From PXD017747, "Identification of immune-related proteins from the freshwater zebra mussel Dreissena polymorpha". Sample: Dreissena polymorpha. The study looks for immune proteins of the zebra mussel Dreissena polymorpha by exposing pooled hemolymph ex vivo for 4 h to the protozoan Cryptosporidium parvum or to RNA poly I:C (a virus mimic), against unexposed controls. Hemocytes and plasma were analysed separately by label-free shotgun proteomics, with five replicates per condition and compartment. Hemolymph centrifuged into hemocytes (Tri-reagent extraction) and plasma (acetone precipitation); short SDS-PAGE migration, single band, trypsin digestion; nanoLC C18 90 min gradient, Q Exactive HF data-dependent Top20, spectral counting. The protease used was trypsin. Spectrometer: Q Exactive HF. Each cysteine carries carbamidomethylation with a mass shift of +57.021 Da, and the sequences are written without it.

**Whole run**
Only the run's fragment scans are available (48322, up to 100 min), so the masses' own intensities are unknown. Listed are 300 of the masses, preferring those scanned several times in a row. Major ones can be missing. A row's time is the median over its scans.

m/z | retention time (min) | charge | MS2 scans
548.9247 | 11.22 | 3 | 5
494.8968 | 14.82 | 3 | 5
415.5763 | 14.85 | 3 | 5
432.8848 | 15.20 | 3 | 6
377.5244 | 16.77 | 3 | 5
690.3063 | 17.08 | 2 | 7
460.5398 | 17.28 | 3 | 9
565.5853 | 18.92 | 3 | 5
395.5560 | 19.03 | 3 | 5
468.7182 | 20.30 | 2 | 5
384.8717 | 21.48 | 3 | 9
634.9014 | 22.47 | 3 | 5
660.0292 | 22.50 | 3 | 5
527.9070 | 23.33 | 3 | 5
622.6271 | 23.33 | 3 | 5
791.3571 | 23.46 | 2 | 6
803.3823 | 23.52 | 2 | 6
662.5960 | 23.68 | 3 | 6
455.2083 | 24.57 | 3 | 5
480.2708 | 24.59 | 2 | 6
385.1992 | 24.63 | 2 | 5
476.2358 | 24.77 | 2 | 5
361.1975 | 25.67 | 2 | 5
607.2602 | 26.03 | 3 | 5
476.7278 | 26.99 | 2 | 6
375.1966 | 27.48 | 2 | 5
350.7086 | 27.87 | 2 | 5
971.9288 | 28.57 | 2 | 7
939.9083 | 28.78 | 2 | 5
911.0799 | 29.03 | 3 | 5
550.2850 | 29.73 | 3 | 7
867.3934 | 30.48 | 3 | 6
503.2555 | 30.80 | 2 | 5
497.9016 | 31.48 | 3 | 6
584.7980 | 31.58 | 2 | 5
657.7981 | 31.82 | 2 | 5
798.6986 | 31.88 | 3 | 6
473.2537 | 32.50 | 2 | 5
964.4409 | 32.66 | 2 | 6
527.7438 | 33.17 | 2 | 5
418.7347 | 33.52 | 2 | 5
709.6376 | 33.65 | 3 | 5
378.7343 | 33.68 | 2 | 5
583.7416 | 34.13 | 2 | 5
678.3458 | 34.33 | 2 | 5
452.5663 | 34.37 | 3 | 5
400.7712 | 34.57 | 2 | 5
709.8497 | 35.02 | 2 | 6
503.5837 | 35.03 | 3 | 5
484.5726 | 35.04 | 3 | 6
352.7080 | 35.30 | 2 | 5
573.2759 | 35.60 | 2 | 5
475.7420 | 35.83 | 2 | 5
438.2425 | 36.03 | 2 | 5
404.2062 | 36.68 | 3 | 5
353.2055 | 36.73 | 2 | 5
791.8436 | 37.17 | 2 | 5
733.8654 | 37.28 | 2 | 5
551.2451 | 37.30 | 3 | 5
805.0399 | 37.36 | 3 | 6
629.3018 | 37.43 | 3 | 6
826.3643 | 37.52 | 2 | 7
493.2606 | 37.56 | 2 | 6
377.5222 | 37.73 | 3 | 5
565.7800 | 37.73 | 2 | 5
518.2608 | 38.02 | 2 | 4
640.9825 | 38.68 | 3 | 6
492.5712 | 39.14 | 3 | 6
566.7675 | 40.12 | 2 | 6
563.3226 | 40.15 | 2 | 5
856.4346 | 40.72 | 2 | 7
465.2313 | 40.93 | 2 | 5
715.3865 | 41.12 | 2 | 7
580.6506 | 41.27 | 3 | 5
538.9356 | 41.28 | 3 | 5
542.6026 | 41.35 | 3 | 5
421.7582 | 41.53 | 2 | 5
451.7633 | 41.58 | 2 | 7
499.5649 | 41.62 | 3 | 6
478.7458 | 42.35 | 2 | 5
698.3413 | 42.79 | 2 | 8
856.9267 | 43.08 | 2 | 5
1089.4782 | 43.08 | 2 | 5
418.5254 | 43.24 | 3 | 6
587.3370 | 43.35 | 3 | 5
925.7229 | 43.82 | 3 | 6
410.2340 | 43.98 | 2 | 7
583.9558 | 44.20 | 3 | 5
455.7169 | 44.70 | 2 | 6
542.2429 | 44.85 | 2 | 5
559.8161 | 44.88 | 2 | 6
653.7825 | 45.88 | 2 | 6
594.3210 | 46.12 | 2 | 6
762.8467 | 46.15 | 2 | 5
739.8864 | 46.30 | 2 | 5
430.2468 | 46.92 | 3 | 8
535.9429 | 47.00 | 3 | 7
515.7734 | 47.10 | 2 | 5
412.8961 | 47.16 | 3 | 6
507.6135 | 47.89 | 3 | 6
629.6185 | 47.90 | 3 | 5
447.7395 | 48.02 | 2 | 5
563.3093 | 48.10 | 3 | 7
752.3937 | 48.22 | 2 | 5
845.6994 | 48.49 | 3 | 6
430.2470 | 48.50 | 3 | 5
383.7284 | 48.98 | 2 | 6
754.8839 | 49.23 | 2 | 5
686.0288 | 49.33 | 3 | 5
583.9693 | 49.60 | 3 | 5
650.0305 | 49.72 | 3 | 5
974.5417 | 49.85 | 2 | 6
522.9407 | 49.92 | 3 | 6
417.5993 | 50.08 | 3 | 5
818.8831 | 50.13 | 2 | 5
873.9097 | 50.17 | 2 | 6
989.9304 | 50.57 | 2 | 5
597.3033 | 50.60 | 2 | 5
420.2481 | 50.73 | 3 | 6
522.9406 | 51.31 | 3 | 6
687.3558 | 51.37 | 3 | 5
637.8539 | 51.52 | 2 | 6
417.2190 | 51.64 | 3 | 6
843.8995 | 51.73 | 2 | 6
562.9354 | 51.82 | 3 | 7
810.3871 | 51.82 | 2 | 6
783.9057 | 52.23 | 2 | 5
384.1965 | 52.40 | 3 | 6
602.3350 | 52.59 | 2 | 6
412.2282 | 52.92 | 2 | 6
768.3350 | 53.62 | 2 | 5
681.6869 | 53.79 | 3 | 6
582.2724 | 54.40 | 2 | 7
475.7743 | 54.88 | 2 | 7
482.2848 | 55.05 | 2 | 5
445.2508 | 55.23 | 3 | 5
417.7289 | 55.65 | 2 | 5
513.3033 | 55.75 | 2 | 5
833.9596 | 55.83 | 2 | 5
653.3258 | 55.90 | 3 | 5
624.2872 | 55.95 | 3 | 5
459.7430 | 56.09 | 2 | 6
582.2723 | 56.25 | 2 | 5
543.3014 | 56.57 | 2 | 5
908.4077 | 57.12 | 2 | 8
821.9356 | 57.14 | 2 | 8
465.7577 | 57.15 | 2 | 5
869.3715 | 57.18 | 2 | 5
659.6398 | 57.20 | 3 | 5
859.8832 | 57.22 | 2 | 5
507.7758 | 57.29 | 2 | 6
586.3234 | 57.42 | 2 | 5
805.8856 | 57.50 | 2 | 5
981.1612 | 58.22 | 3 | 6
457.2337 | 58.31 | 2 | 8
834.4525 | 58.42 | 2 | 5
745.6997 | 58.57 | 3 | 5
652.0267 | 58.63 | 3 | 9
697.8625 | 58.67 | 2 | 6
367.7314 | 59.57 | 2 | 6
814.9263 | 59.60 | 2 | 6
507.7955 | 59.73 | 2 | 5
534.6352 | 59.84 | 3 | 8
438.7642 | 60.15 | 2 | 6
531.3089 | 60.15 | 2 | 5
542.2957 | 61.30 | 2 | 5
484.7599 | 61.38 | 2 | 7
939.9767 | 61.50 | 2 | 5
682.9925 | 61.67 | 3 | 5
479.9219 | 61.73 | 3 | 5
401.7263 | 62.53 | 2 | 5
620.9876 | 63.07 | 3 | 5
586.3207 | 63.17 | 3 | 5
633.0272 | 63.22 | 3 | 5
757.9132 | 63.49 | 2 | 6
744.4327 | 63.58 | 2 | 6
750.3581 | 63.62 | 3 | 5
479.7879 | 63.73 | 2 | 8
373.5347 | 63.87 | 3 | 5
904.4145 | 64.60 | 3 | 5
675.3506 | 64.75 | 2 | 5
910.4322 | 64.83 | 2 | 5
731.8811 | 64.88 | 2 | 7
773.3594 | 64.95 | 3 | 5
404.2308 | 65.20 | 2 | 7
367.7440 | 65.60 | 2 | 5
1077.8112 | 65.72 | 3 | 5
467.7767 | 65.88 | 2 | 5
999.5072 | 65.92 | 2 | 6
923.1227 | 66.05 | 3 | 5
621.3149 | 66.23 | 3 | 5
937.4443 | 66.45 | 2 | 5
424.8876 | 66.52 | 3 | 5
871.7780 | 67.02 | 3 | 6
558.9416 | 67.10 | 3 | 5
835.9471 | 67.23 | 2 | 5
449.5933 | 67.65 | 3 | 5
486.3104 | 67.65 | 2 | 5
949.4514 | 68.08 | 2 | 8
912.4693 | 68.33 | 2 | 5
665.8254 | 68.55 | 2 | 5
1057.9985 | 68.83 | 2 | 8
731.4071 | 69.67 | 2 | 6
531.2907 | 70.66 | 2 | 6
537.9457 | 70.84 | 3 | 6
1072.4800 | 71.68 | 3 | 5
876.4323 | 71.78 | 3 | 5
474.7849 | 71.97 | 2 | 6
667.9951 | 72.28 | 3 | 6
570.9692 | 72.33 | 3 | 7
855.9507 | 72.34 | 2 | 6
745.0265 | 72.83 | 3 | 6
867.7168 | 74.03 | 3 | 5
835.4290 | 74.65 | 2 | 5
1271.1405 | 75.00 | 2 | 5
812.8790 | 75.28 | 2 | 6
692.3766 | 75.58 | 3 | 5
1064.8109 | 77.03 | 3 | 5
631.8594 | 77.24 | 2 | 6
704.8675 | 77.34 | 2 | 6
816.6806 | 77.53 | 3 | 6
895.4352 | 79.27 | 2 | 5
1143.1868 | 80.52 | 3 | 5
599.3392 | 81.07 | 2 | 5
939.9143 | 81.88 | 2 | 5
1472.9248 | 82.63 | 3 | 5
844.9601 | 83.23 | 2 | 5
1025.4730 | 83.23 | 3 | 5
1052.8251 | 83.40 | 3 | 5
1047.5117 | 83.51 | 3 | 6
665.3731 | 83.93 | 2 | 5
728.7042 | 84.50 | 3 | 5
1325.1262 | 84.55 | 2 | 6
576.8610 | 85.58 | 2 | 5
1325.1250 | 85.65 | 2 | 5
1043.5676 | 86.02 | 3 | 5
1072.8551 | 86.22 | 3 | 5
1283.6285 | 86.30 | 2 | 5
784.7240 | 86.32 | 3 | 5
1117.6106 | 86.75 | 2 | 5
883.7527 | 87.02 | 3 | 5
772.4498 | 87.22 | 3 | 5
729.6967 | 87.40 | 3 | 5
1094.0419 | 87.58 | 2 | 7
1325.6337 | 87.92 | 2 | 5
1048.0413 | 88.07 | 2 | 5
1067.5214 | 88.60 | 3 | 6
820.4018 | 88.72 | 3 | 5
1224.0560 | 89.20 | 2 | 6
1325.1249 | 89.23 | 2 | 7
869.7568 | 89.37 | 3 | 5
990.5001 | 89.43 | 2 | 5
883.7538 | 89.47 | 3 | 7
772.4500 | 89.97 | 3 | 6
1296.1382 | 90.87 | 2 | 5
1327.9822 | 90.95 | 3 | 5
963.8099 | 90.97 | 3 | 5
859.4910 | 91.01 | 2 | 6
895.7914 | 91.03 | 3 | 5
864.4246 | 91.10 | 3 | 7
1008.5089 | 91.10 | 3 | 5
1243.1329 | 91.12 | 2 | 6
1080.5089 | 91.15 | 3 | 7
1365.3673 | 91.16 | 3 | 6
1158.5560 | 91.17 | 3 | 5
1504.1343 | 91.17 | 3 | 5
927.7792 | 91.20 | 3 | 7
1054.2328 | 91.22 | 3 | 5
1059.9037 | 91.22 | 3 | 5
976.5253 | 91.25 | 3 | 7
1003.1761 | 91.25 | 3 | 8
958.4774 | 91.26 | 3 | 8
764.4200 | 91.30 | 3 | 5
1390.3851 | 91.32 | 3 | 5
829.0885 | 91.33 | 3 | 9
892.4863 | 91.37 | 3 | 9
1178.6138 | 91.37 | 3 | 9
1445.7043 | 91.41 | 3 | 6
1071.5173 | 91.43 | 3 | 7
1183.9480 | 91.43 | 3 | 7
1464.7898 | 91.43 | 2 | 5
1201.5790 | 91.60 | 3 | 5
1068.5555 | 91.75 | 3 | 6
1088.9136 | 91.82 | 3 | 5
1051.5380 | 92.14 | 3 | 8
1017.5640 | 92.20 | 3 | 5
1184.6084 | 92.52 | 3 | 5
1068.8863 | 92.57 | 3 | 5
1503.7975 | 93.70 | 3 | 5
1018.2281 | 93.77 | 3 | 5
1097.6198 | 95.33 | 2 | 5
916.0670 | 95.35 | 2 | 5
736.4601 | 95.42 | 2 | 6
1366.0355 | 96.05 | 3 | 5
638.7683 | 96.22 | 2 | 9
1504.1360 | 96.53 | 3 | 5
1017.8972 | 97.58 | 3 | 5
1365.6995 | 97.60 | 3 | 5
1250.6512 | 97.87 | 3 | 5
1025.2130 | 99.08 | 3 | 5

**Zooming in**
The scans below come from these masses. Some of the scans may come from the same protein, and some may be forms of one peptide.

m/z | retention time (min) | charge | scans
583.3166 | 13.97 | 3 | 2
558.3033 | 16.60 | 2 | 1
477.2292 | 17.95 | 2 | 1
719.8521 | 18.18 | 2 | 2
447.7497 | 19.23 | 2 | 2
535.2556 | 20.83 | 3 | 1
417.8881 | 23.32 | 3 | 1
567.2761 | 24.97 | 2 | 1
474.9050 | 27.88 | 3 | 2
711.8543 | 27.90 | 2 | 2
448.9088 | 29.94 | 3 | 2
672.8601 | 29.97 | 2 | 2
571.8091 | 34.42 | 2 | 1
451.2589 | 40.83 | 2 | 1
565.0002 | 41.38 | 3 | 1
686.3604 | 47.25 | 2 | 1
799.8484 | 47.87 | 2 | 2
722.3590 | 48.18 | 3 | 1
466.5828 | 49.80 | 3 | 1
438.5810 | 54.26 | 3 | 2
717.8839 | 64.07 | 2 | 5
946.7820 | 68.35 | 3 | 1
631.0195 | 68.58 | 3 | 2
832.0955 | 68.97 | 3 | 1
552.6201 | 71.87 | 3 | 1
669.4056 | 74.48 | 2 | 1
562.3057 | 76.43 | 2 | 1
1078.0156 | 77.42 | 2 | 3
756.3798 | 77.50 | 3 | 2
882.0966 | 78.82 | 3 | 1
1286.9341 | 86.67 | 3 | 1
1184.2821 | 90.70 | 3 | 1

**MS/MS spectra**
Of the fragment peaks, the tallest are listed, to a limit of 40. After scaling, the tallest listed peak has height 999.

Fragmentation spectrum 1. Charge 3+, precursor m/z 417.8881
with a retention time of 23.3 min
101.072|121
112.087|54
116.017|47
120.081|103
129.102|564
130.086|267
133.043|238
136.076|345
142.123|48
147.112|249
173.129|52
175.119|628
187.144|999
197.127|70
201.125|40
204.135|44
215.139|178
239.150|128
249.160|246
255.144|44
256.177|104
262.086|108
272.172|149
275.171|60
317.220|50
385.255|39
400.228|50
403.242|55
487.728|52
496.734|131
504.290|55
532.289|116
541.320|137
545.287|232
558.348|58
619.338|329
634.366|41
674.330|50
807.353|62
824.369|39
Leading candidate: VRFECDKGLK
Conf.: 95%
Alternative assignments: none found
Matched peaks: 112.087 Imm-R-17, 120.081 Imm-F, 129.102 y1-18, 130.086 y1-17, 133.043 Imm-C(cam), 147.112 y1, 239.150 b2-17, 256.177 b2, 317.220 y3, 403.242 b3, 487.728 b8-18(2+), 496.734 b8(2+), 504.290 a4, 532.289 b4, 807.353 b6

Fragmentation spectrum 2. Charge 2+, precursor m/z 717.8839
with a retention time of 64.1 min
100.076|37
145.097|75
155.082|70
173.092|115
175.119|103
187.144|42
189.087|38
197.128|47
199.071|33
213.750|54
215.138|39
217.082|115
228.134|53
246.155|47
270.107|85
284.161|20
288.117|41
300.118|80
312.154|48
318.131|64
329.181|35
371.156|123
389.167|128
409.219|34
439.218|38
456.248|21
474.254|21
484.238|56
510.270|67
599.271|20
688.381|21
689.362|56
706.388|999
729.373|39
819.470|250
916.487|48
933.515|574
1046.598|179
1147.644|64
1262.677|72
Leading candidate: ATDTLNLPVTYAR
Conf.: 75%
Alternative assignments: none found
Matched peaks: 145.097 a2, 155.082 b2-18, 173.092 b2, 175.119 y1, 187.144 TL-28 internal, 189.087 TD-28 internal, 197.128 PV internal, 199.071 TD-18 internal, 215.138 TL internal, 217.082 TD internal, 228.134 LN internal, 246.155 y2, 270.107 b3-18, 288.117 b3, 300.118 TDT-18 internal, 318.131 TDT internal, 329.181 TLN internal, 371.156 b4-18, 389.167 b4, 409.219 y3, 484.238 b5-18, 510.270 y4, 599.271 b6-17, 688.381 y6-18, 689.362 y6-17, 706.388 y6, 729.373 b7, 819.470 y7, 916.487 y8-17, 933.515 y8, 1046.598 y9, 1147.644 y10, 1262.677 y11

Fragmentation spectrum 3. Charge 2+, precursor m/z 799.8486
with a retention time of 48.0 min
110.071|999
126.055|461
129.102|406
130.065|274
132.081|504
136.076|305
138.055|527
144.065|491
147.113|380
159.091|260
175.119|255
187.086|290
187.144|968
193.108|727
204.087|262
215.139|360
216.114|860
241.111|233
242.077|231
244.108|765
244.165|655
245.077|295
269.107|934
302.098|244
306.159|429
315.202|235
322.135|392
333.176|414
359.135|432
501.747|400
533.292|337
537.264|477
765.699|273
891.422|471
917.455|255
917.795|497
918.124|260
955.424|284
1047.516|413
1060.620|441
Leading candidate: GWDEGVM(+15.99)QM(+15.99)SLGEK
Conf.: 90%
Alternative assignments: none found
Matched peaks: 129.102 y1-18, 147.113 y1, 159.091 Imm-W, 216.114 a2, 244.108 b2, 302.098 DEG internal, 333.176 y3, 359.135 b3, 533.292 y5, 891.422 y8-64, 955.424 y8, 1047.516 y10-64

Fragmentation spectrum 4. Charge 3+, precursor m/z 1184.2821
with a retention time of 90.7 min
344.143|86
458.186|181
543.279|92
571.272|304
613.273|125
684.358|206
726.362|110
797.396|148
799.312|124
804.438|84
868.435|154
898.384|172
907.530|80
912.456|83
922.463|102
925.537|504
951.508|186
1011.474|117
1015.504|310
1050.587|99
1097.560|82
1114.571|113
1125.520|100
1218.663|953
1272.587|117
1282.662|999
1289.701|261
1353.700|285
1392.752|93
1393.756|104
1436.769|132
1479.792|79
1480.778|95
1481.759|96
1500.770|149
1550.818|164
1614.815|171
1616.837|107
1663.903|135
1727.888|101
Leading candidate: not identified
Some peaks fit a peptide that may have been co-isolated: NIDDLIKIPDGTGEQNVLNFAPAVFAALYM(+15.99)QR (3+), giving 458.186 b4, 571.272 b5, 613.273 y4, 684.358 b6, 726.362 y5, 797.396 y6, 868.435 y7, 925.537 b8, 1015.504 y8, 1114.571 y9, 1282.662 y11, 1353.700 y12, 1500.770 y13, 1614.815 y14, 1727.888 y15

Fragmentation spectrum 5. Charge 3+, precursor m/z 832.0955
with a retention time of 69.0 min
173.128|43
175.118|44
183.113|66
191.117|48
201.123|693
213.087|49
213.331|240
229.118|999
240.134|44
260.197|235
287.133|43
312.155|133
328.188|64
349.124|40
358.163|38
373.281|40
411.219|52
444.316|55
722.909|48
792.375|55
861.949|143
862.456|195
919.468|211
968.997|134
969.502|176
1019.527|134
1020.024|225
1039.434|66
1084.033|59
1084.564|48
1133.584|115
Leading candidate: VEVETVDYDSTREIQSAQAIIK
Conf.: 90%
Alternative assignments: none found
Matched peaks: 201.123 a2, 229.118 b2, 260.197 y2, 287.133 QSA internal, 328.188 b3, 358.163 EVE internal, 373.281 y3, 444.316 y4, 722.909 y13(2+), 861.949 y15(2+), 862.456 y15(2+) iso1, 919.468 y16(2+), 968.997 y17(2+), 969.502 y17(2+) iso1, 1019.527 y18(2+), 1020.024 y18(2+) iso1, 1133.584 y20(2+)

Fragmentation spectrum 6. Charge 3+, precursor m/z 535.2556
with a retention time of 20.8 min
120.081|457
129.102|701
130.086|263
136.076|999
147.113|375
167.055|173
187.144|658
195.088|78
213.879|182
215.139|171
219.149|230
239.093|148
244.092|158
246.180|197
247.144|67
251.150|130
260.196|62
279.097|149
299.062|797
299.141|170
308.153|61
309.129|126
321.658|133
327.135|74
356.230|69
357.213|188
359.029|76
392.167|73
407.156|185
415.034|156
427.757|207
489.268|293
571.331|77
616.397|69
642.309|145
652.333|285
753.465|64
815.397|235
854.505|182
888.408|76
Leading candidate: IHHGNTEYYDQVK
Conf.: 99%
Alternative assignments: none found
Matched peaks: 129.102 y1-18, 130.086 y1-17, 136.076 Imm-Y, 147.113 y1, 246.180 y2, 251.150 b2, 309.129 HGN internal, 321.658 b6-18(2+), 356.230 y3-18, 357.213 y3-17, 407.156 YDQ internal, 489.268 y4, 642.309 b6-18, 652.333 y5, 815.397 y6

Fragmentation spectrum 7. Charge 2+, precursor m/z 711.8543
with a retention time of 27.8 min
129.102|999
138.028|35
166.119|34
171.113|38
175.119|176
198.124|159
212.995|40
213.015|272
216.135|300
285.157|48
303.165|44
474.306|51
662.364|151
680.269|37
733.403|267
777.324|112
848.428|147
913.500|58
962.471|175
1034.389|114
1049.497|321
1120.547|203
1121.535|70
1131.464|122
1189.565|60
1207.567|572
Leading candidate: SKSASNDAGMSIVR
Conf.: 99%
Alternative assignments: none found
Matched peaks: 175.119 y1, 198.124 b2-18, 216.135 b2, 285.157 b3-18, 303.165 b3, 474.306 y4, 662.364 y6, 733.403 y7, 848.428 y8, 962.471 y9, 1049.497 y10, 1120.547 y11, 1189.565 y12-18, 1207.567 y12

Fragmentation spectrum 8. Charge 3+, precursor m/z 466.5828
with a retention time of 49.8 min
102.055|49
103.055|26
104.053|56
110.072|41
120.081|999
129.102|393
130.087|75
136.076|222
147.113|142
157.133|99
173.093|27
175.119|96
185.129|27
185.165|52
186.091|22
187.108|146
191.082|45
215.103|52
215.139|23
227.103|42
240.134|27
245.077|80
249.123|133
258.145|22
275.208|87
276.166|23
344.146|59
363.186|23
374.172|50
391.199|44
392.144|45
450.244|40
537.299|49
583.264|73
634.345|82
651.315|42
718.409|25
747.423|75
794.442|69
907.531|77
Leading candidate: FEDVLEKFDKK
Conf.: 99%
Alternative assignments: none found
Matched peaks: 102.055 Imm-E, 120.081 Imm-F, 129.102 y1-18, 130.087 y1-17, 147.113 y1, 187.108 y3-17(2+), 215.103 DV internal, 240.134 EK-18 internal, 245.077 ED internal, 249.123 a2, 258.145 EK internal, 275.208 y2, 344.146 EDV internal, 391.199 KFD internal, 392.144 b3, 537.299 y4, 794.442 y6, 907.531 y7

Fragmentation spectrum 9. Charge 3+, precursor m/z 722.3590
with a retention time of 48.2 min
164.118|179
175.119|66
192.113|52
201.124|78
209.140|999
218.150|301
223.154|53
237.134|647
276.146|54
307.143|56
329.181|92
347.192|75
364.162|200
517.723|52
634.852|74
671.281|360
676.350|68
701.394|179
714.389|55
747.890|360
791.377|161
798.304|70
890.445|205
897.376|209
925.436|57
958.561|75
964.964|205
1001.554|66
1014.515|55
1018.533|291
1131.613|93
Leading candidate: HVTSMDPEHIKVDLTDEAK
Conf.: 99%
Alternative assignments: none found
Matched peaks: 201.124 y2-17, 209.140 a2, 218.150 y2, 237.134 b2, 329.181 y3-18, 347.192 y3, 364.162 PEH internal, 517.723 b9(2+), 671.281 b6, 676.350 y6, 747.890 y13(2+), 791.377 y7, 890.445 y8, 897.376 b8, 964.964 y17(2+), 1018.533 y9

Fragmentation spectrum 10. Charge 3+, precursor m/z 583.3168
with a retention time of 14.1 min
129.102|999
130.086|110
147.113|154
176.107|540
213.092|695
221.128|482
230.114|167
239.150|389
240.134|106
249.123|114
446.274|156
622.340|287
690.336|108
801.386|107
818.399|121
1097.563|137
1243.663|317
Leading candidate: FTQKPSLKQEDNGKK
Conf.: 90%
Alternative assignments: none found
Matched peaks: 129.102 y1-18, 130.086 y1-17, 147.113 y1, 221.128 a2, 249.123 b2, 446.274 y4, 622.340 y11(2+), 690.336 y6, 818.399 y7, 1243.663 y11

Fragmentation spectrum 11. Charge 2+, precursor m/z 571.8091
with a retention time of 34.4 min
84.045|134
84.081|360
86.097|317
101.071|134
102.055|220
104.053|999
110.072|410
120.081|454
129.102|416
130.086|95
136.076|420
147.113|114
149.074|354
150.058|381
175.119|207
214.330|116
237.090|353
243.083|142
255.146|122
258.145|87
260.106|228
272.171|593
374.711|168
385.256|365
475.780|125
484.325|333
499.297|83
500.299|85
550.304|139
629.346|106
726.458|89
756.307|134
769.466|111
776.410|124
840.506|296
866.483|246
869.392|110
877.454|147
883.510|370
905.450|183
Leading candidate: MQNNK(+43.01)VLPR
Conf.: 90%
Alternative assignments: none found
Matched peaks: 84.045 Imm-Q-17, 86.097 Imm-L/I, 101.071 Imm-Q, 104.053 Imm-M, 175.119 y1, 243.083 b2-17, 255.146 y2-17, 260.106 b2, 272.171 y2, 385.256 y3, 484.325 y4, 769.466 y6, 866.483 y7-17, 883.510 y7

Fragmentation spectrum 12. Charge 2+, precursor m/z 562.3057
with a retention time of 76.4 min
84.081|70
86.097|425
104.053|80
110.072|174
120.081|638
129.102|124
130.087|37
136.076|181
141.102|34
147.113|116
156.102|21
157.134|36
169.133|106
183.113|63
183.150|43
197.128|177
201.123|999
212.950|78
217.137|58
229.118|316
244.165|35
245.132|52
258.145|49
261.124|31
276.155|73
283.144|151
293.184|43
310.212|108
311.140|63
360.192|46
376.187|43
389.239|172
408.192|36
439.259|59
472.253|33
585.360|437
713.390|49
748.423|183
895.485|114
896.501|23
Leading candidate: DLFYPVIEK
Conf.: 99%
Alternative assignments: none found
Matched peaks: 84.081 Imm-K-17, 86.097 Imm-L/I, 120.081 Imm-F, 129.102 y1-18, 130.087 y1-17, 136.076 Imm-Y, 147.113 y1, 169.133 PV-28 internal, 197.128 PV internal, 201.123 a2, 229.118 b2, 258.145 y2-18, 261.124 YP internal, 276.155 y2, 283.144 FY-28 internal, 293.184 y5(2+), 310.212 PVI internal, 311.140 FY internal, 360.192 YPV internal, 376.187 b3, 389.239 y3, 408.192 FYP internal, 585.360 y5, 748.423 y6, 895.485 y7

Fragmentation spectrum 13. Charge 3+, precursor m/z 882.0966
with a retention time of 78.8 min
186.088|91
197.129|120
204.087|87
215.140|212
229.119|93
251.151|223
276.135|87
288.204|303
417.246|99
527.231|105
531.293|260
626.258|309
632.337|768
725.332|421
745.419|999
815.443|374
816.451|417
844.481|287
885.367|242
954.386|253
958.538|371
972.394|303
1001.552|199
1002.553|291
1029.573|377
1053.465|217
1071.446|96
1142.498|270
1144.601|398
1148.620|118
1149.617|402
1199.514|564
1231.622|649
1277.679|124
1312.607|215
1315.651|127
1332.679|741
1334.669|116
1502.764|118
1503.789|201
Leading candidate: LHEDMVCSVAGITSDANVLTNELR
Conf.: 99%
Alternative assignments: none found
Matched peaks: 186.088 AN internal, 197.129 IT-18 internal, 215.140 IT internal, 251.151 b2, 288.204 y2, 417.246 y3, 527.231 b9-18(2+), 531.293 y4, 626.258 b5, 632.337 y5, 725.332 b6, 745.419 y6, 844.481 y7, 885.367 b7, 954.386 b8-18, 958.538 y8, 972.394 b8, 1029.573 y9, 1053.465 b9-18, 1071.446 b9, 1142.498 b10, 1144.601 y10, 1199.514 b11, 1231.622 y11, 1312.607 b12, 1315.651 y12-17, 1332.679 y12, 1502.764 y14

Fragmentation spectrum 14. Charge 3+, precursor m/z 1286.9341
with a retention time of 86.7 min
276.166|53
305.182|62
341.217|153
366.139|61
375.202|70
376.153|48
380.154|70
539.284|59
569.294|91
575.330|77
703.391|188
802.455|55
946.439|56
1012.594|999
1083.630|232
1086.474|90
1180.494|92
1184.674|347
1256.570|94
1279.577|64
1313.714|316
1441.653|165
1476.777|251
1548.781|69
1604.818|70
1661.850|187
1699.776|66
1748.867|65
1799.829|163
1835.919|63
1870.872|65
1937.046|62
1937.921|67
Leading candidate: no peptide assigned
Some peaks fit a peptide that may have been co-isolated: LNFIDVATGSLGQGLGCAAGMAYTGK (2+), giving 305.182 y3, 375.202 b3, 539.284 y5, 1086.474 y11, 1256.570 y13, 1441.653 y15, 1870.872 y20

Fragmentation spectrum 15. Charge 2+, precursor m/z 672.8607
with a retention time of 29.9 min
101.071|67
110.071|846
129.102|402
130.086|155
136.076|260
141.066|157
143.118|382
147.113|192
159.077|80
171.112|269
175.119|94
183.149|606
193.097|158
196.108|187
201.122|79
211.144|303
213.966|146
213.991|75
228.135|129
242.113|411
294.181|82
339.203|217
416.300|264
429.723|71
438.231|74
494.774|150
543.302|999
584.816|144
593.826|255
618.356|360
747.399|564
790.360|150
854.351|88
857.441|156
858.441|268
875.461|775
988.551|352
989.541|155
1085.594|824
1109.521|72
Leading candidate: GTTPLQESDRIK
Conf.: 99%
Alternative assignments: none found
Matched peaks: 101.071 Imm-Q, 129.102 y1-18, 130.086 y1-17, 141.066 b2-18, 147.113 y1, 159.077 b2, 183.149 PL-28 internal, 211.144 PL internal, 242.113 b3-18, 339.203 PLQ internal, 416.300 y3, 429.723 y7-17(2+), 438.231 y7(2+), 494.774 y8(2+), 543.302 y9(2+), 584.816 y10-18(2+), 593.826 y10(2+), 618.356 y5, 747.399 y6, 857.441 y7-18, 858.441 y7-17, 875.461 y7, 988.551 y8, 1085.594 y9

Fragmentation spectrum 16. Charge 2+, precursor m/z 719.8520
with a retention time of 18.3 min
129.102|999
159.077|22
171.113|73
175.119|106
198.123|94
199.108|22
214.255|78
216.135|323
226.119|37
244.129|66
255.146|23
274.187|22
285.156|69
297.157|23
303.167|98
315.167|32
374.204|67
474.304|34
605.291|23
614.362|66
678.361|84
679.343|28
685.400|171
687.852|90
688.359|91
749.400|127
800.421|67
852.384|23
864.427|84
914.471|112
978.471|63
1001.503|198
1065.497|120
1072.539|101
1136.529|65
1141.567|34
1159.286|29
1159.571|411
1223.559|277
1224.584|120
Compared with scan 7, this peptide measures about 16.00 Da heavier. Shared peaks include that scan's b2, b3, y1 and y4. Shifted by that mass: that scan's y6 to 678.361, y7 to 749.400, y8 to 864.427, y9 to 978.471, y10 to 1065.497.
Leading candidate: SKSASNDAGM(+15.99)SIVR
Conf.: 99%
Alternative assignments: none found
Matched peaks: 175.119 y1, 198.123 b2-18, 199.108 b2-17, 216.135 b2, 274.187 y2, 285.156 b3-18, 303.167 b3, 374.204 b4, 474.304 y4, 614.362 y6-64, 678.361 y6, 685.400 y7-64, 687.852 p-64(2+), 688.359 p-64(2+) iso1, 749.400 y7, 864.427 y8, 914.471 y9-64, 978.471 y9, 1001.503 y10-64, 1065.497 y10, 1072.539 y11-64, 1136.529 y11, 1159.571 y12-64

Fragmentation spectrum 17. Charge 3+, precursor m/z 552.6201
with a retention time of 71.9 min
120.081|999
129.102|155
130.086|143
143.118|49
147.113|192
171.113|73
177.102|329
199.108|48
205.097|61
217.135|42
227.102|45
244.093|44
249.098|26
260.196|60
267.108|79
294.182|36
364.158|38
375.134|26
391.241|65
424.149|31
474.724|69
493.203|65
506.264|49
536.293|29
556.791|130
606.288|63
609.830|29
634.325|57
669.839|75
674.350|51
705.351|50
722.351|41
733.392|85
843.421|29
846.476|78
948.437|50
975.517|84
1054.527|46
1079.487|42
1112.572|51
Leading candidate: LGFPEHELVQDMIK
Conf.: 99%
Alternative assignments: none found
Matched peaks: 120.081 Imm-F, 129.102 y1-18, 130.086 y1-17, 143.118 a2, 147.113 y1, 171.113 b2, 177.102 GF-28 internal, 199.108 PE-28 internal, 205.097 GF internal, 227.102 PE internal, 244.093 QD internal, 249.098 EH-18 internal, 260.196 y2, 267.108 EH internal, 364.158 PEH internal, 375.134 QDM internal, 391.241 y3, 493.203 PEHE internal, 506.264 y4, 556.791 y9(2+), 606.288 PEHEL internal, 634.325 y5, 669.839 y11(2+), 733.392 y6, 846.476 y7, 975.517 y8, 1112.572 y9

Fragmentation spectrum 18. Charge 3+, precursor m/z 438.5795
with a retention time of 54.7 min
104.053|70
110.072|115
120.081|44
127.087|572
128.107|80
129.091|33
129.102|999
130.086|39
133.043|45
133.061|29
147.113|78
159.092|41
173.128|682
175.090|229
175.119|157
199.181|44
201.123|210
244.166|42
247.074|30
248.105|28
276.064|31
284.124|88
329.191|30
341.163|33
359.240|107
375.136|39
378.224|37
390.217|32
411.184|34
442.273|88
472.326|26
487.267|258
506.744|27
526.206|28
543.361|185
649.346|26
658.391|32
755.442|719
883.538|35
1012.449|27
Leading candidate: AMDIKPDAIALR
Conf.: 99%
Alternative assignments: none found
Matched peaks: 104.053 Imm-M, 175.090 a2, 175.119 y1, 284.124 PDA internal, 359.240 y3, 378.224 y7(2+), 442.273 y8(2+), 472.326 y4, 543.361 y5, 658.391 y6, 755.442 y7, 883.538 y8

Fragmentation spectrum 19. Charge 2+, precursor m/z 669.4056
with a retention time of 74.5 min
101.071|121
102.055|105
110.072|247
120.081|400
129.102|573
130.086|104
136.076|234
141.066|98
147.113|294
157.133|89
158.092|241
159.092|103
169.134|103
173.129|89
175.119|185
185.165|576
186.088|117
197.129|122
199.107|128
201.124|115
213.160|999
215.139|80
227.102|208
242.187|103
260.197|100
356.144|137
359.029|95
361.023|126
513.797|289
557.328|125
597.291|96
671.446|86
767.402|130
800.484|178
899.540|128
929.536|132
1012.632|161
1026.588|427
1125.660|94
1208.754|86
Leading candidate: IVVPEEAGLAVLK
Conf.: 50%
Alternative assignments: LVVPEEAGLAVLK, probability 50%
I/L variants: identical fragment masses.
Matched peaks for the leading candidate: 102.055 Imm-E, 129.102 y1-18, 130.086 y1-17, 147.113 y1, 169.134 VP-28 internal, 185.165 a2, 197.129 VP internal, 199.107 PE-28 internal, 213.160 b2, 227.102 PE internal, 242.187 y2-18, 260.197 y2, 356.144 PEE internal, 513.797 y10(2+), 597.291 PEEAGL internal, 671.446 y7, 800.484 y8, 929.536 y9, 1026.588 y10, 1125.660 y11

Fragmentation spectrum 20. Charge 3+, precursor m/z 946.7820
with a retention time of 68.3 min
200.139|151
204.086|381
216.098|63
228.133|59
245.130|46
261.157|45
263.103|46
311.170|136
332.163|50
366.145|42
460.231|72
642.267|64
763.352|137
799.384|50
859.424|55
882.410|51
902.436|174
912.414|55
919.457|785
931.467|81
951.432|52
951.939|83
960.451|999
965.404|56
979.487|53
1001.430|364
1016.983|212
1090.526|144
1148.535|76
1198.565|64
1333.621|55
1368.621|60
Leading candidate: LTTNNDFLPSGGAGCIVSDPSRPCFR
Conf.: 60%
Alternative assignments: none found
Matched peaks: 216.098 TN internal, 263.103 DF internal, 460.231 y7(2+), 642.267 b6-17, 902.436 b8-17, 919.457 b8, 951.432 y18-18(2+), 951.939 y18-17(2+), 960.451 y18(2+), 1016.983 y19(2+), 1090.526 y20(2+)

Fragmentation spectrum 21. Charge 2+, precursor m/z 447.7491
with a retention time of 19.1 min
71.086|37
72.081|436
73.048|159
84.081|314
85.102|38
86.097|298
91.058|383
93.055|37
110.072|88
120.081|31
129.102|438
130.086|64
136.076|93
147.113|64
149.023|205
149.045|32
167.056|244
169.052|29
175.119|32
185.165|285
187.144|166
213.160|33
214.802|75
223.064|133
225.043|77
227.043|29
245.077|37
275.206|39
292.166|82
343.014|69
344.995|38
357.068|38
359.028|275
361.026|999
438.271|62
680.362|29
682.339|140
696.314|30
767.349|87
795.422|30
Leading candidate: VLDEYKK
Conf.: 99%
Alternative assignments: none found
Matched peaks: 72.081 Imm-V, 84.081 Imm-K-17, 86.097 Imm-L/I, 129.102 y1-18, 130.086 y1-17, 136.076 Imm-Y, 147.113 y1, 185.165 a2, 213.160 b2, 275.206 y2, 438.271 y3, 682.339 y5, 795.422 y6

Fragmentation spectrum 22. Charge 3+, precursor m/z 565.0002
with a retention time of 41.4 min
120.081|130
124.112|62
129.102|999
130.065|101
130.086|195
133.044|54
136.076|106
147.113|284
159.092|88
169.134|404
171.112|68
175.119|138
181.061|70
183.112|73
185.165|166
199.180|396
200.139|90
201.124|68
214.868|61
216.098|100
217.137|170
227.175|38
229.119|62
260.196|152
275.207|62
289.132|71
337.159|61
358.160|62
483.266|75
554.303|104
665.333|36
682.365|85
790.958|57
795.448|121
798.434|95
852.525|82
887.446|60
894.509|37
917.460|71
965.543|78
Leading candidate: IIEDELKHKDIVLK
Conf.: 75%
Alternative assignments: none found
Matched peaks: 129.102 y1-18, 130.086 y1-17, 147.113 y1, 199.180 a2, 227.175 b2, 260.196 y2, 358.160 IED internal, 852.525 y7

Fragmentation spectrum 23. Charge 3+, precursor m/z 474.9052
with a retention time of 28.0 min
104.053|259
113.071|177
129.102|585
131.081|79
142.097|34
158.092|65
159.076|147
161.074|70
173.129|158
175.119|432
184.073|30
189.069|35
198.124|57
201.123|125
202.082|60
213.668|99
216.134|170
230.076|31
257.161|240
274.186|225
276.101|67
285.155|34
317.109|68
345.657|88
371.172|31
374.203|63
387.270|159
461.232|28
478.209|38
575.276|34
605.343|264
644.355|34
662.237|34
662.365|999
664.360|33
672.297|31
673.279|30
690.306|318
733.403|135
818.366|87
The same neutral mass as scan 7, at another charge and at about the same time. The peaks in common include that scan's b2, y1, y6 and y7.
Leading candidate: SKSASNDAGMSIVR
Conf.: 98%
Alternative assignments: none found
Matched peaks: 104.053 Imm-M, 131.081 SA-28 internal, 158.092 y1-17, 159.076 SA internal, 161.074 GM-28 internal, 173.129 SI-28 internal, 175.119 y1, 184.073 SN-18 internal, 189.069 GM internal, 198.124 b2-18, 201.123 SI internal, 202.082 SN internal, 216.134 b2, 230.076 ND internal, 257.161 y2-17, 274.186 y2, 276.101 GMS internal, 285.155 b3-18, 317.109 SND internal, 345.657 b7(2+), 374.203 b4, 387.270 y3, 461.232 b5, 575.276 b6, 605.343 y5, 644.355 y6-18, 662.365 y6, 672.297 b7-18, 673.279 b7-17, 690.306 b7, 733.403 y7, 818.366 b9

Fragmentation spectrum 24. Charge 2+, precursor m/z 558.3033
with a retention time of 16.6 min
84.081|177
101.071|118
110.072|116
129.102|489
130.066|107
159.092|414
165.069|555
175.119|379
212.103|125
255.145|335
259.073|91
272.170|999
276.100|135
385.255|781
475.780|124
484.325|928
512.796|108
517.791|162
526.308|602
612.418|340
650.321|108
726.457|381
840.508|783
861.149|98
Compared with scan 11, the neutral mass is about 27.01 Da lighter. The peaks in common include scan 11's y1, y2, y3 and y4.
Leading candidate: M(+15.99)QNNKVLPR
Conf.: 99%
Alternative assignments: none found
Matched peaks: 84.081 Imm-K-17, 101.071 Imm-Q, 175.119 y1, 212.103 b2-64, 255.145 y2-17, 259.073 b2-17, 272.170 y2, 276.100 b2, 385.255 y3, 484.325 y4, 612.418 y5, 726.457 y6, 840.508 y7

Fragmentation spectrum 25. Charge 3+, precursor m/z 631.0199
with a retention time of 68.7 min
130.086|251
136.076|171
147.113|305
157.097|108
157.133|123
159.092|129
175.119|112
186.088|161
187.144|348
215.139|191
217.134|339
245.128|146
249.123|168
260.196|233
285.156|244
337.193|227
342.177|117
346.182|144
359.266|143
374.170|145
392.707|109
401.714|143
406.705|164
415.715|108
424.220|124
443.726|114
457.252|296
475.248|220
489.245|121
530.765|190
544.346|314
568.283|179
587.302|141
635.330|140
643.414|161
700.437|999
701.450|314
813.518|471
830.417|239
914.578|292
Leading candidate: DRGKPFEFTIGVGQVIK
Conf.: 99%
Alternative assignments: none found
Matched peaks: 130.086 y1-17, 147.113 y1, 157.097 GV internal, 186.088 GQ internal, 187.144 TI-28 internal, 215.139 TI internal, 217.134 PF-28 internal, 245.128 PF internal, 249.123 FT internal, 260.196 y2, 285.156 VGQ internal, 342.177 GVGQ internal, 359.266 y3, 374.170 PFE internal, 406.705 b7-18(2+), 415.715 b7(2+), 457.252 b4, 489.245 b8(2+), 530.765 b9-18(2+), 544.346 y5, 587.302 b10-18(2+), 643.414 y6, 700.437 y7, 813.518 y8, 830.417 b7, 914.578 y9

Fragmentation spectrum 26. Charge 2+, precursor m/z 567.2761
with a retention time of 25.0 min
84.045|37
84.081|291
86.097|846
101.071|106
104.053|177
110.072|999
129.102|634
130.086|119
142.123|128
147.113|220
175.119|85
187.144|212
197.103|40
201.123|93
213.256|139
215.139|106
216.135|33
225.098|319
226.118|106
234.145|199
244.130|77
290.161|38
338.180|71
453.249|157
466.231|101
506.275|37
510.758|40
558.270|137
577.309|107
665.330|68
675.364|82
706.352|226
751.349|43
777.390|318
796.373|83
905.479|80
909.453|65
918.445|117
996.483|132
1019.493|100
Leading candidate: HSLMAQTMSK
Conf.: 99%
Alternative assignments: none found
Matched peaks: 84.045 Imm-Q-17, 84.081 Imm-K-17, 86.097 Imm-L/I, 101.071 Imm-Q, 104.053 Imm-M, 110.072 Imm-H, 129.102 y1-18, 130.086 y1-17, 147.113 y1, 197.103 a2, 201.123 SL internal, 216.135 y2-18, 225.098 b2, 234.145 y2, 338.180 b3, 466.231 y4, 558.270 p-18(2+), 665.330 y6, 751.349 b7-18, 796.373 y7, 909.453 y8, 996.483 y9

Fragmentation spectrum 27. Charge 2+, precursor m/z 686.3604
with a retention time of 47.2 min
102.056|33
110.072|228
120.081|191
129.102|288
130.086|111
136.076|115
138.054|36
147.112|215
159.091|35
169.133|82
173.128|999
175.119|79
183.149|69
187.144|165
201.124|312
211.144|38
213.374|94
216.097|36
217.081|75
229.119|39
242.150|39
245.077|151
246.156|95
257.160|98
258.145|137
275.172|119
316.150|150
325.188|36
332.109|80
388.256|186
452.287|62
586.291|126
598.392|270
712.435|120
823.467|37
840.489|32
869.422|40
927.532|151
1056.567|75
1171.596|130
Leading candidate: SLDESQNPILQK
Conf.: 99%
Alternative assignments: none found
Matched peaks: 102.056 Imm-E, 129.102 y1-18, 130.086 y1-17, 147.112 y1, 173.128 a2, 183.149 PI-28 internal, 201.124 b2, 211.144 PI internal, 216.097 SQ internal, 217.081 ES internal, 229.119 LD internal, 242.150 LQ internal, 245.077 DE internal, 257.160 y2-18, 258.145 y2-17, 275.172 y2, 316.150 b3, 325.188 NPI internal, 332.109 DES internal, 388.256 y3, 452.287 PILQ internal, 598.392 y5, 712.435 y6, 823.467 y7-17, 840.489 y7, 927.532 y8, 1056.567 y9, 1171.596 y10

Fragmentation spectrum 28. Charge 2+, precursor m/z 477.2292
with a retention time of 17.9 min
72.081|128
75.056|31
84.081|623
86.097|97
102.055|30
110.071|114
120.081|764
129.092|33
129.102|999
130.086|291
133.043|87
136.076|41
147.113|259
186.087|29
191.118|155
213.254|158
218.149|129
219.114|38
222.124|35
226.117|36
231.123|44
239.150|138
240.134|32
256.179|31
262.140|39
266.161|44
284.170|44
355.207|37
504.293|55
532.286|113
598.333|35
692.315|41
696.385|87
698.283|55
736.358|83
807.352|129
Against scan 1, the neutral mass is about 298.20 Da lighter. Shared peaks include scan 1's b2, b4, b6 and y1.
Leading candidate: VRFECDK
Conf.: 95%
Alternative assignments: none found
Matched peaks: 72.081 Imm-V, 84.081 Imm-K-17, 102.055 Imm-E, 120.081 Imm-F, 129.102 y1-18, 130.086 y1-17, 133.043 Imm-C(cam), 147.113 y1, 239.150 b2-17, 256.179 b2, 262.140 y2, 504.293 a4, 532.286 b4, 692.315 b5, 698.283 y5, 807.352 b6

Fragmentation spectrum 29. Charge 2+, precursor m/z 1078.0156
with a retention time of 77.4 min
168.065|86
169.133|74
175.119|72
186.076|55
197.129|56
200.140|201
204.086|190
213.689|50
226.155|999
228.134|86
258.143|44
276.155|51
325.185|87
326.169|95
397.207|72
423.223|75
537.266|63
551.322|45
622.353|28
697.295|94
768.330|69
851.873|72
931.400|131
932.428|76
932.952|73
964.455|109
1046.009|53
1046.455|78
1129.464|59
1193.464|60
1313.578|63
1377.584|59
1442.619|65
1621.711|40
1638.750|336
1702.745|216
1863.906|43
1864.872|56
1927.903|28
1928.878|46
Leading candidate: NLPKPVDALM(+15.99)EYACNFEK
Conf.: 99%
Alternative assignments: none found
Matched peaks: 200.140 a2, 228.134 b2, 258.143 y2-18, 276.155 y2, 325.185 b3, 423.223 y3, 537.266 y4, 697.295 y5, 768.330 y6, 851.873 y14(2+), 931.400 y7, 964.455 y16(2+), 1046.009 p-64(2+), 1442.619 y12-64, 1638.750 y14-64, 1702.745 y14, 1927.903 y16

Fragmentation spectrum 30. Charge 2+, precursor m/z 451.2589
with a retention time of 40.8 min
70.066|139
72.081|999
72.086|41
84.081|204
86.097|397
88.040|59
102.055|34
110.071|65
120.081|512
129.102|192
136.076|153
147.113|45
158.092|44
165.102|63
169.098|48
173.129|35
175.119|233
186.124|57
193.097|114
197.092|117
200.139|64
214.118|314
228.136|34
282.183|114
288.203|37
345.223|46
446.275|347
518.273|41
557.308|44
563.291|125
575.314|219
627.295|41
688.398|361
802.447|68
Leading candidate: VNLETGIR
Conf.: 99%
Alternative assignments: none found
Matched peaks: 72.081 Imm-V, 86.097 Imm-L/I, 102.055 Imm-E, 158.092 y1-17, 175.119 y1, 186.124 a2, 197.092 b2-17, 200.139 NL-28 internal, 214.118 b2, 228.136 NL internal, 288.203 y2, 345.223 y3, 446.275 y4, 557.308 y5-18, 575.314 y5, 688.398 y6, 802.447 y7

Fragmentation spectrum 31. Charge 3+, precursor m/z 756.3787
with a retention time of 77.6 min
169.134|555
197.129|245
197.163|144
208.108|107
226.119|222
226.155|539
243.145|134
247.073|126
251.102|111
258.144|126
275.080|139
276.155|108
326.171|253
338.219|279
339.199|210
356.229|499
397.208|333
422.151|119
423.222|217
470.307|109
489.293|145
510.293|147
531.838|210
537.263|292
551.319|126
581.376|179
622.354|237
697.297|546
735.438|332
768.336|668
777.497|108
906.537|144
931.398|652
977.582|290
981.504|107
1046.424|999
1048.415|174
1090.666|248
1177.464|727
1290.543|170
Against scan 29, the neutral mass is about 112.10 Da heavier. Shared peaks include that scan's y2, y3, y4, y5, y6 and y7.
Leading candidate: KNLPKPVDALMEYACNFEK
Conf.: 99%
Alternative assignments: none found
Matched peaks: 226.119 b2-17, 243.145 b2, 258.144 y2-18, 276.155 y2, 338.219 b3-18, 339.199 b3-17, 356.229 b3, 422.151 CNF internal, 423.222 y3, 537.263 y4, 581.376 b5, 697.297 y5, 768.336 y6, 777.497 b7, 931.398 y7

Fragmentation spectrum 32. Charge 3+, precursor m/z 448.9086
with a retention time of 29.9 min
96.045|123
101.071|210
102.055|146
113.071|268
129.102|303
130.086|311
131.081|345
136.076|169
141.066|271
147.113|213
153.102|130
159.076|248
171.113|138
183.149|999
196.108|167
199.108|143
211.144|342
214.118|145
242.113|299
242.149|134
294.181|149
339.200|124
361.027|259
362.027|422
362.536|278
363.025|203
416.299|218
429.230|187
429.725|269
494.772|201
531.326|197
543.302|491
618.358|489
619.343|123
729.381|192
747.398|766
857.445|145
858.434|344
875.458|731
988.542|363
The same neutral mass as scan 15, at another charge and at about the same time. Recurring here: that scan's y1, y3, y5, y6, y7, y8, y8(2+) and y9(2+).
Leading candidate: GTTPLQESDRIK
Conf.: 99%
Alternative assignments: none found
Matched peaks: 101.071 Imm-Q, 102.055 Imm-E, 129.102 y1-18, 130.086 y1-17, 131.081 a2, 141.066 b2-18, 147.113 y1, 159.076 b2, 171.113 TP-28 internal, 183.149 PL-28 internal, 199.108 TP internal, 211.144 PL internal, 242.113 b3-18, 242.149 LQ internal, 339.200 PLQ internal, 362.536 y9(3+), 416.299 y3, 429.230 y7-18(2+), 429.725 y7-17(2+), 494.772 y8(2+), 531.326 y4, 543.302 y9(2+), 618.358 y5, 729.381 y6-18, 747.398 y6, 857.445 y7-18, 858.434 y7-17, 875.458 y7, 988.542 y8

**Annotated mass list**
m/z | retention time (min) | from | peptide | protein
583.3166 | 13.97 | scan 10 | FTQKPSLKQEDNGKK | Ig-like domain-containing protein (A0A9D4RSI9)
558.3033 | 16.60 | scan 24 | M(+15.99)QNNKVLPR | Alpha-macroglobulin receptor-binding domain-containing protein (A0A9D4L2A4)
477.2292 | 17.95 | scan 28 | VRFECDK | Uncharacterized protein (A0A9D4FBF2)
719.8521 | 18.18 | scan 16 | SKSASNDAGM(+15.99)SIVR | Alpha-macroglobulin receptor-binding domain-containing protein (A0A9D4L2A4)
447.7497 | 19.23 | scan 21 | VLDEYKK | Arginine kinase (A0A9D4KTA2)
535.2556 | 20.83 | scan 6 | IHHGNTEYYDQVK | Uncharacterized protein (A0A9D4CUC2)
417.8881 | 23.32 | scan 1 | VRFECDKGLK | Uncharacterized protein (A0A9D4FBF2)
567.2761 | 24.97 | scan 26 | HSLMAQTMSK | Arginine kinase (A0A9D4KTA2)
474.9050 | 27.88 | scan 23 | SKSASNDAGMSIVR | Alpha-macroglobulin receptor-binding domain-containing protein (A0A9D4L2A4)
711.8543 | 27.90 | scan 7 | SKSASNDAGMSIVR | Alpha-macroglobulin receptor-binding domain-containing protein (A0A9D4L2A4)
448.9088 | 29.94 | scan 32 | GTTPLQESDRIK | Ig-like domain-containing protein (A0A9D4RSI9)
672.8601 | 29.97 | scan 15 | GTTPLQESDRIK | Ig-like domain-containing protein (A0A9D4RSI9)
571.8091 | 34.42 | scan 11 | MQNNK(+43.01)VLPR | Alpha-macroglobulin receptor-binding domain-containing protein (A0A9D4L2A4)
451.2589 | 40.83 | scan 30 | VNLETGIR | Alpha-macroglobulin receptor-binding domain-containing protein (A0A9D4L2A4)
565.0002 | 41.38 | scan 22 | IIEDELKHKDIVLK (uncertain) | Uncharacterized protein (A0A9D4FBF2), if the peptide is right
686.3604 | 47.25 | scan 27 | SLDESQNPILQK | non-specific serine/threonine protein kinase (A0A9D4MQ90)
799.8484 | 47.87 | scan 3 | GWDEGVM(+15.99)QM(+15.99)SLGEK | peptidylprolyl isomerase (A0A9D4EAW6)
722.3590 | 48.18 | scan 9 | HVTSMDPEHIKVDLTDEAK | Arginine kinase (A0A9D4KTA2)
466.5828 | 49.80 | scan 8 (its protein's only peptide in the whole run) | FEDVLEKFDKK | C1q domain-containing protein (A0A9D4G6T6) (rests on one peptide)
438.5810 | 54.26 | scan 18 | AMDIKPDAIALR | Rieske domain-containing protein (A0A9D4RV85)
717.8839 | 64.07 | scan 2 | ATDTLNLPVTYAR (uncertain) | -
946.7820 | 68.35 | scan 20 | LTTNNDFLPSGGAGCIVSDPSRPCFR (uncertain) | Peroxidase (A0A9D4K317), if the peptide is right
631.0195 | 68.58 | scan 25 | DRGKPFEFTIGVGQVIK | peptidylprolyl isomerase (A0A9D4EAW6)
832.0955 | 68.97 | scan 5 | VEVETVDYDSTREIQSAQAIIK | Alpha-macroglobulin receptor-binding domain-containing protein (A0A9D4L2A4)
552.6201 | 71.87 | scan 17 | LGFPEHELVQDMIK | Arginine kinase (A0A9D4KTA2)
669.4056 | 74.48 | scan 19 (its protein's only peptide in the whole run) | IVVPEEAGLAVLK (I or L uncertain) | Heat shock 70 kDa protein 12A (A0A9D4K5E4) (rests on one peptide)
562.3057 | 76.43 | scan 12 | DLFYPVIEK | Arginine kinase (A0A9D4KTA2)
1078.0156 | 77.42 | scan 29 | NLPKPVDALM(+15.99)EYACNFEK | Alpha-macroglobulin receptor-binding domain-containing protein (A0A9D4L2A4)
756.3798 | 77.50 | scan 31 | KNLPKPVDALMEYACNFEK | Alpha-macroglobulin receptor-binding domain-containing protein (A0A9D4L2A4)
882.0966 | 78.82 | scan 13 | LHEDMVCSVAGITSDANVLTNELR | Proteasome subunit alpha type (A0A9D4KEQ4)
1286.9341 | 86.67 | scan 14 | no label | -
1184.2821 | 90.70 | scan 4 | no label | -

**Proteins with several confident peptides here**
- Scans 1 and 28: 2 peptides of Uncharacterized protein (DPMN_149287, A0A9D4FBF2). These scans cover residues 57-66 of its 179 residues. Scan 22 may belong here too.
- Scans 3 and 25: 2 peptides of peptidylprolyl isomerase (DPMN_176995, A0A9D4EAW6). These scans cover residues 42-72 of its 93 residues.
- Scans 5, 7, 11, 16, 23, 24, 29, 30 and 31: 6 peptides of Alpha-macroglobulin receptor-binding domain-containing protein (DPMN_092859, A0A9D4L2A4). These scans cover residues 310-331, 340-348, 461-479 and 486-507 of its 598 residues.
- Scans 9, 12, 17, 21 and 26: 5 peptides of Arginine kinase (DPMN_086967, A0A9D4KTA2). These scans cover residues 41-47, 51-60, 107-115, 128-146 and 374-387 of its 401 residues.
- Scans 10, 15 and 32: 2 peptides of Ig-like domain-containing protein (DPMN_000996, A0A9D4RSI9). These scans cover residues 11-25 and 45-56 of its 99 residues.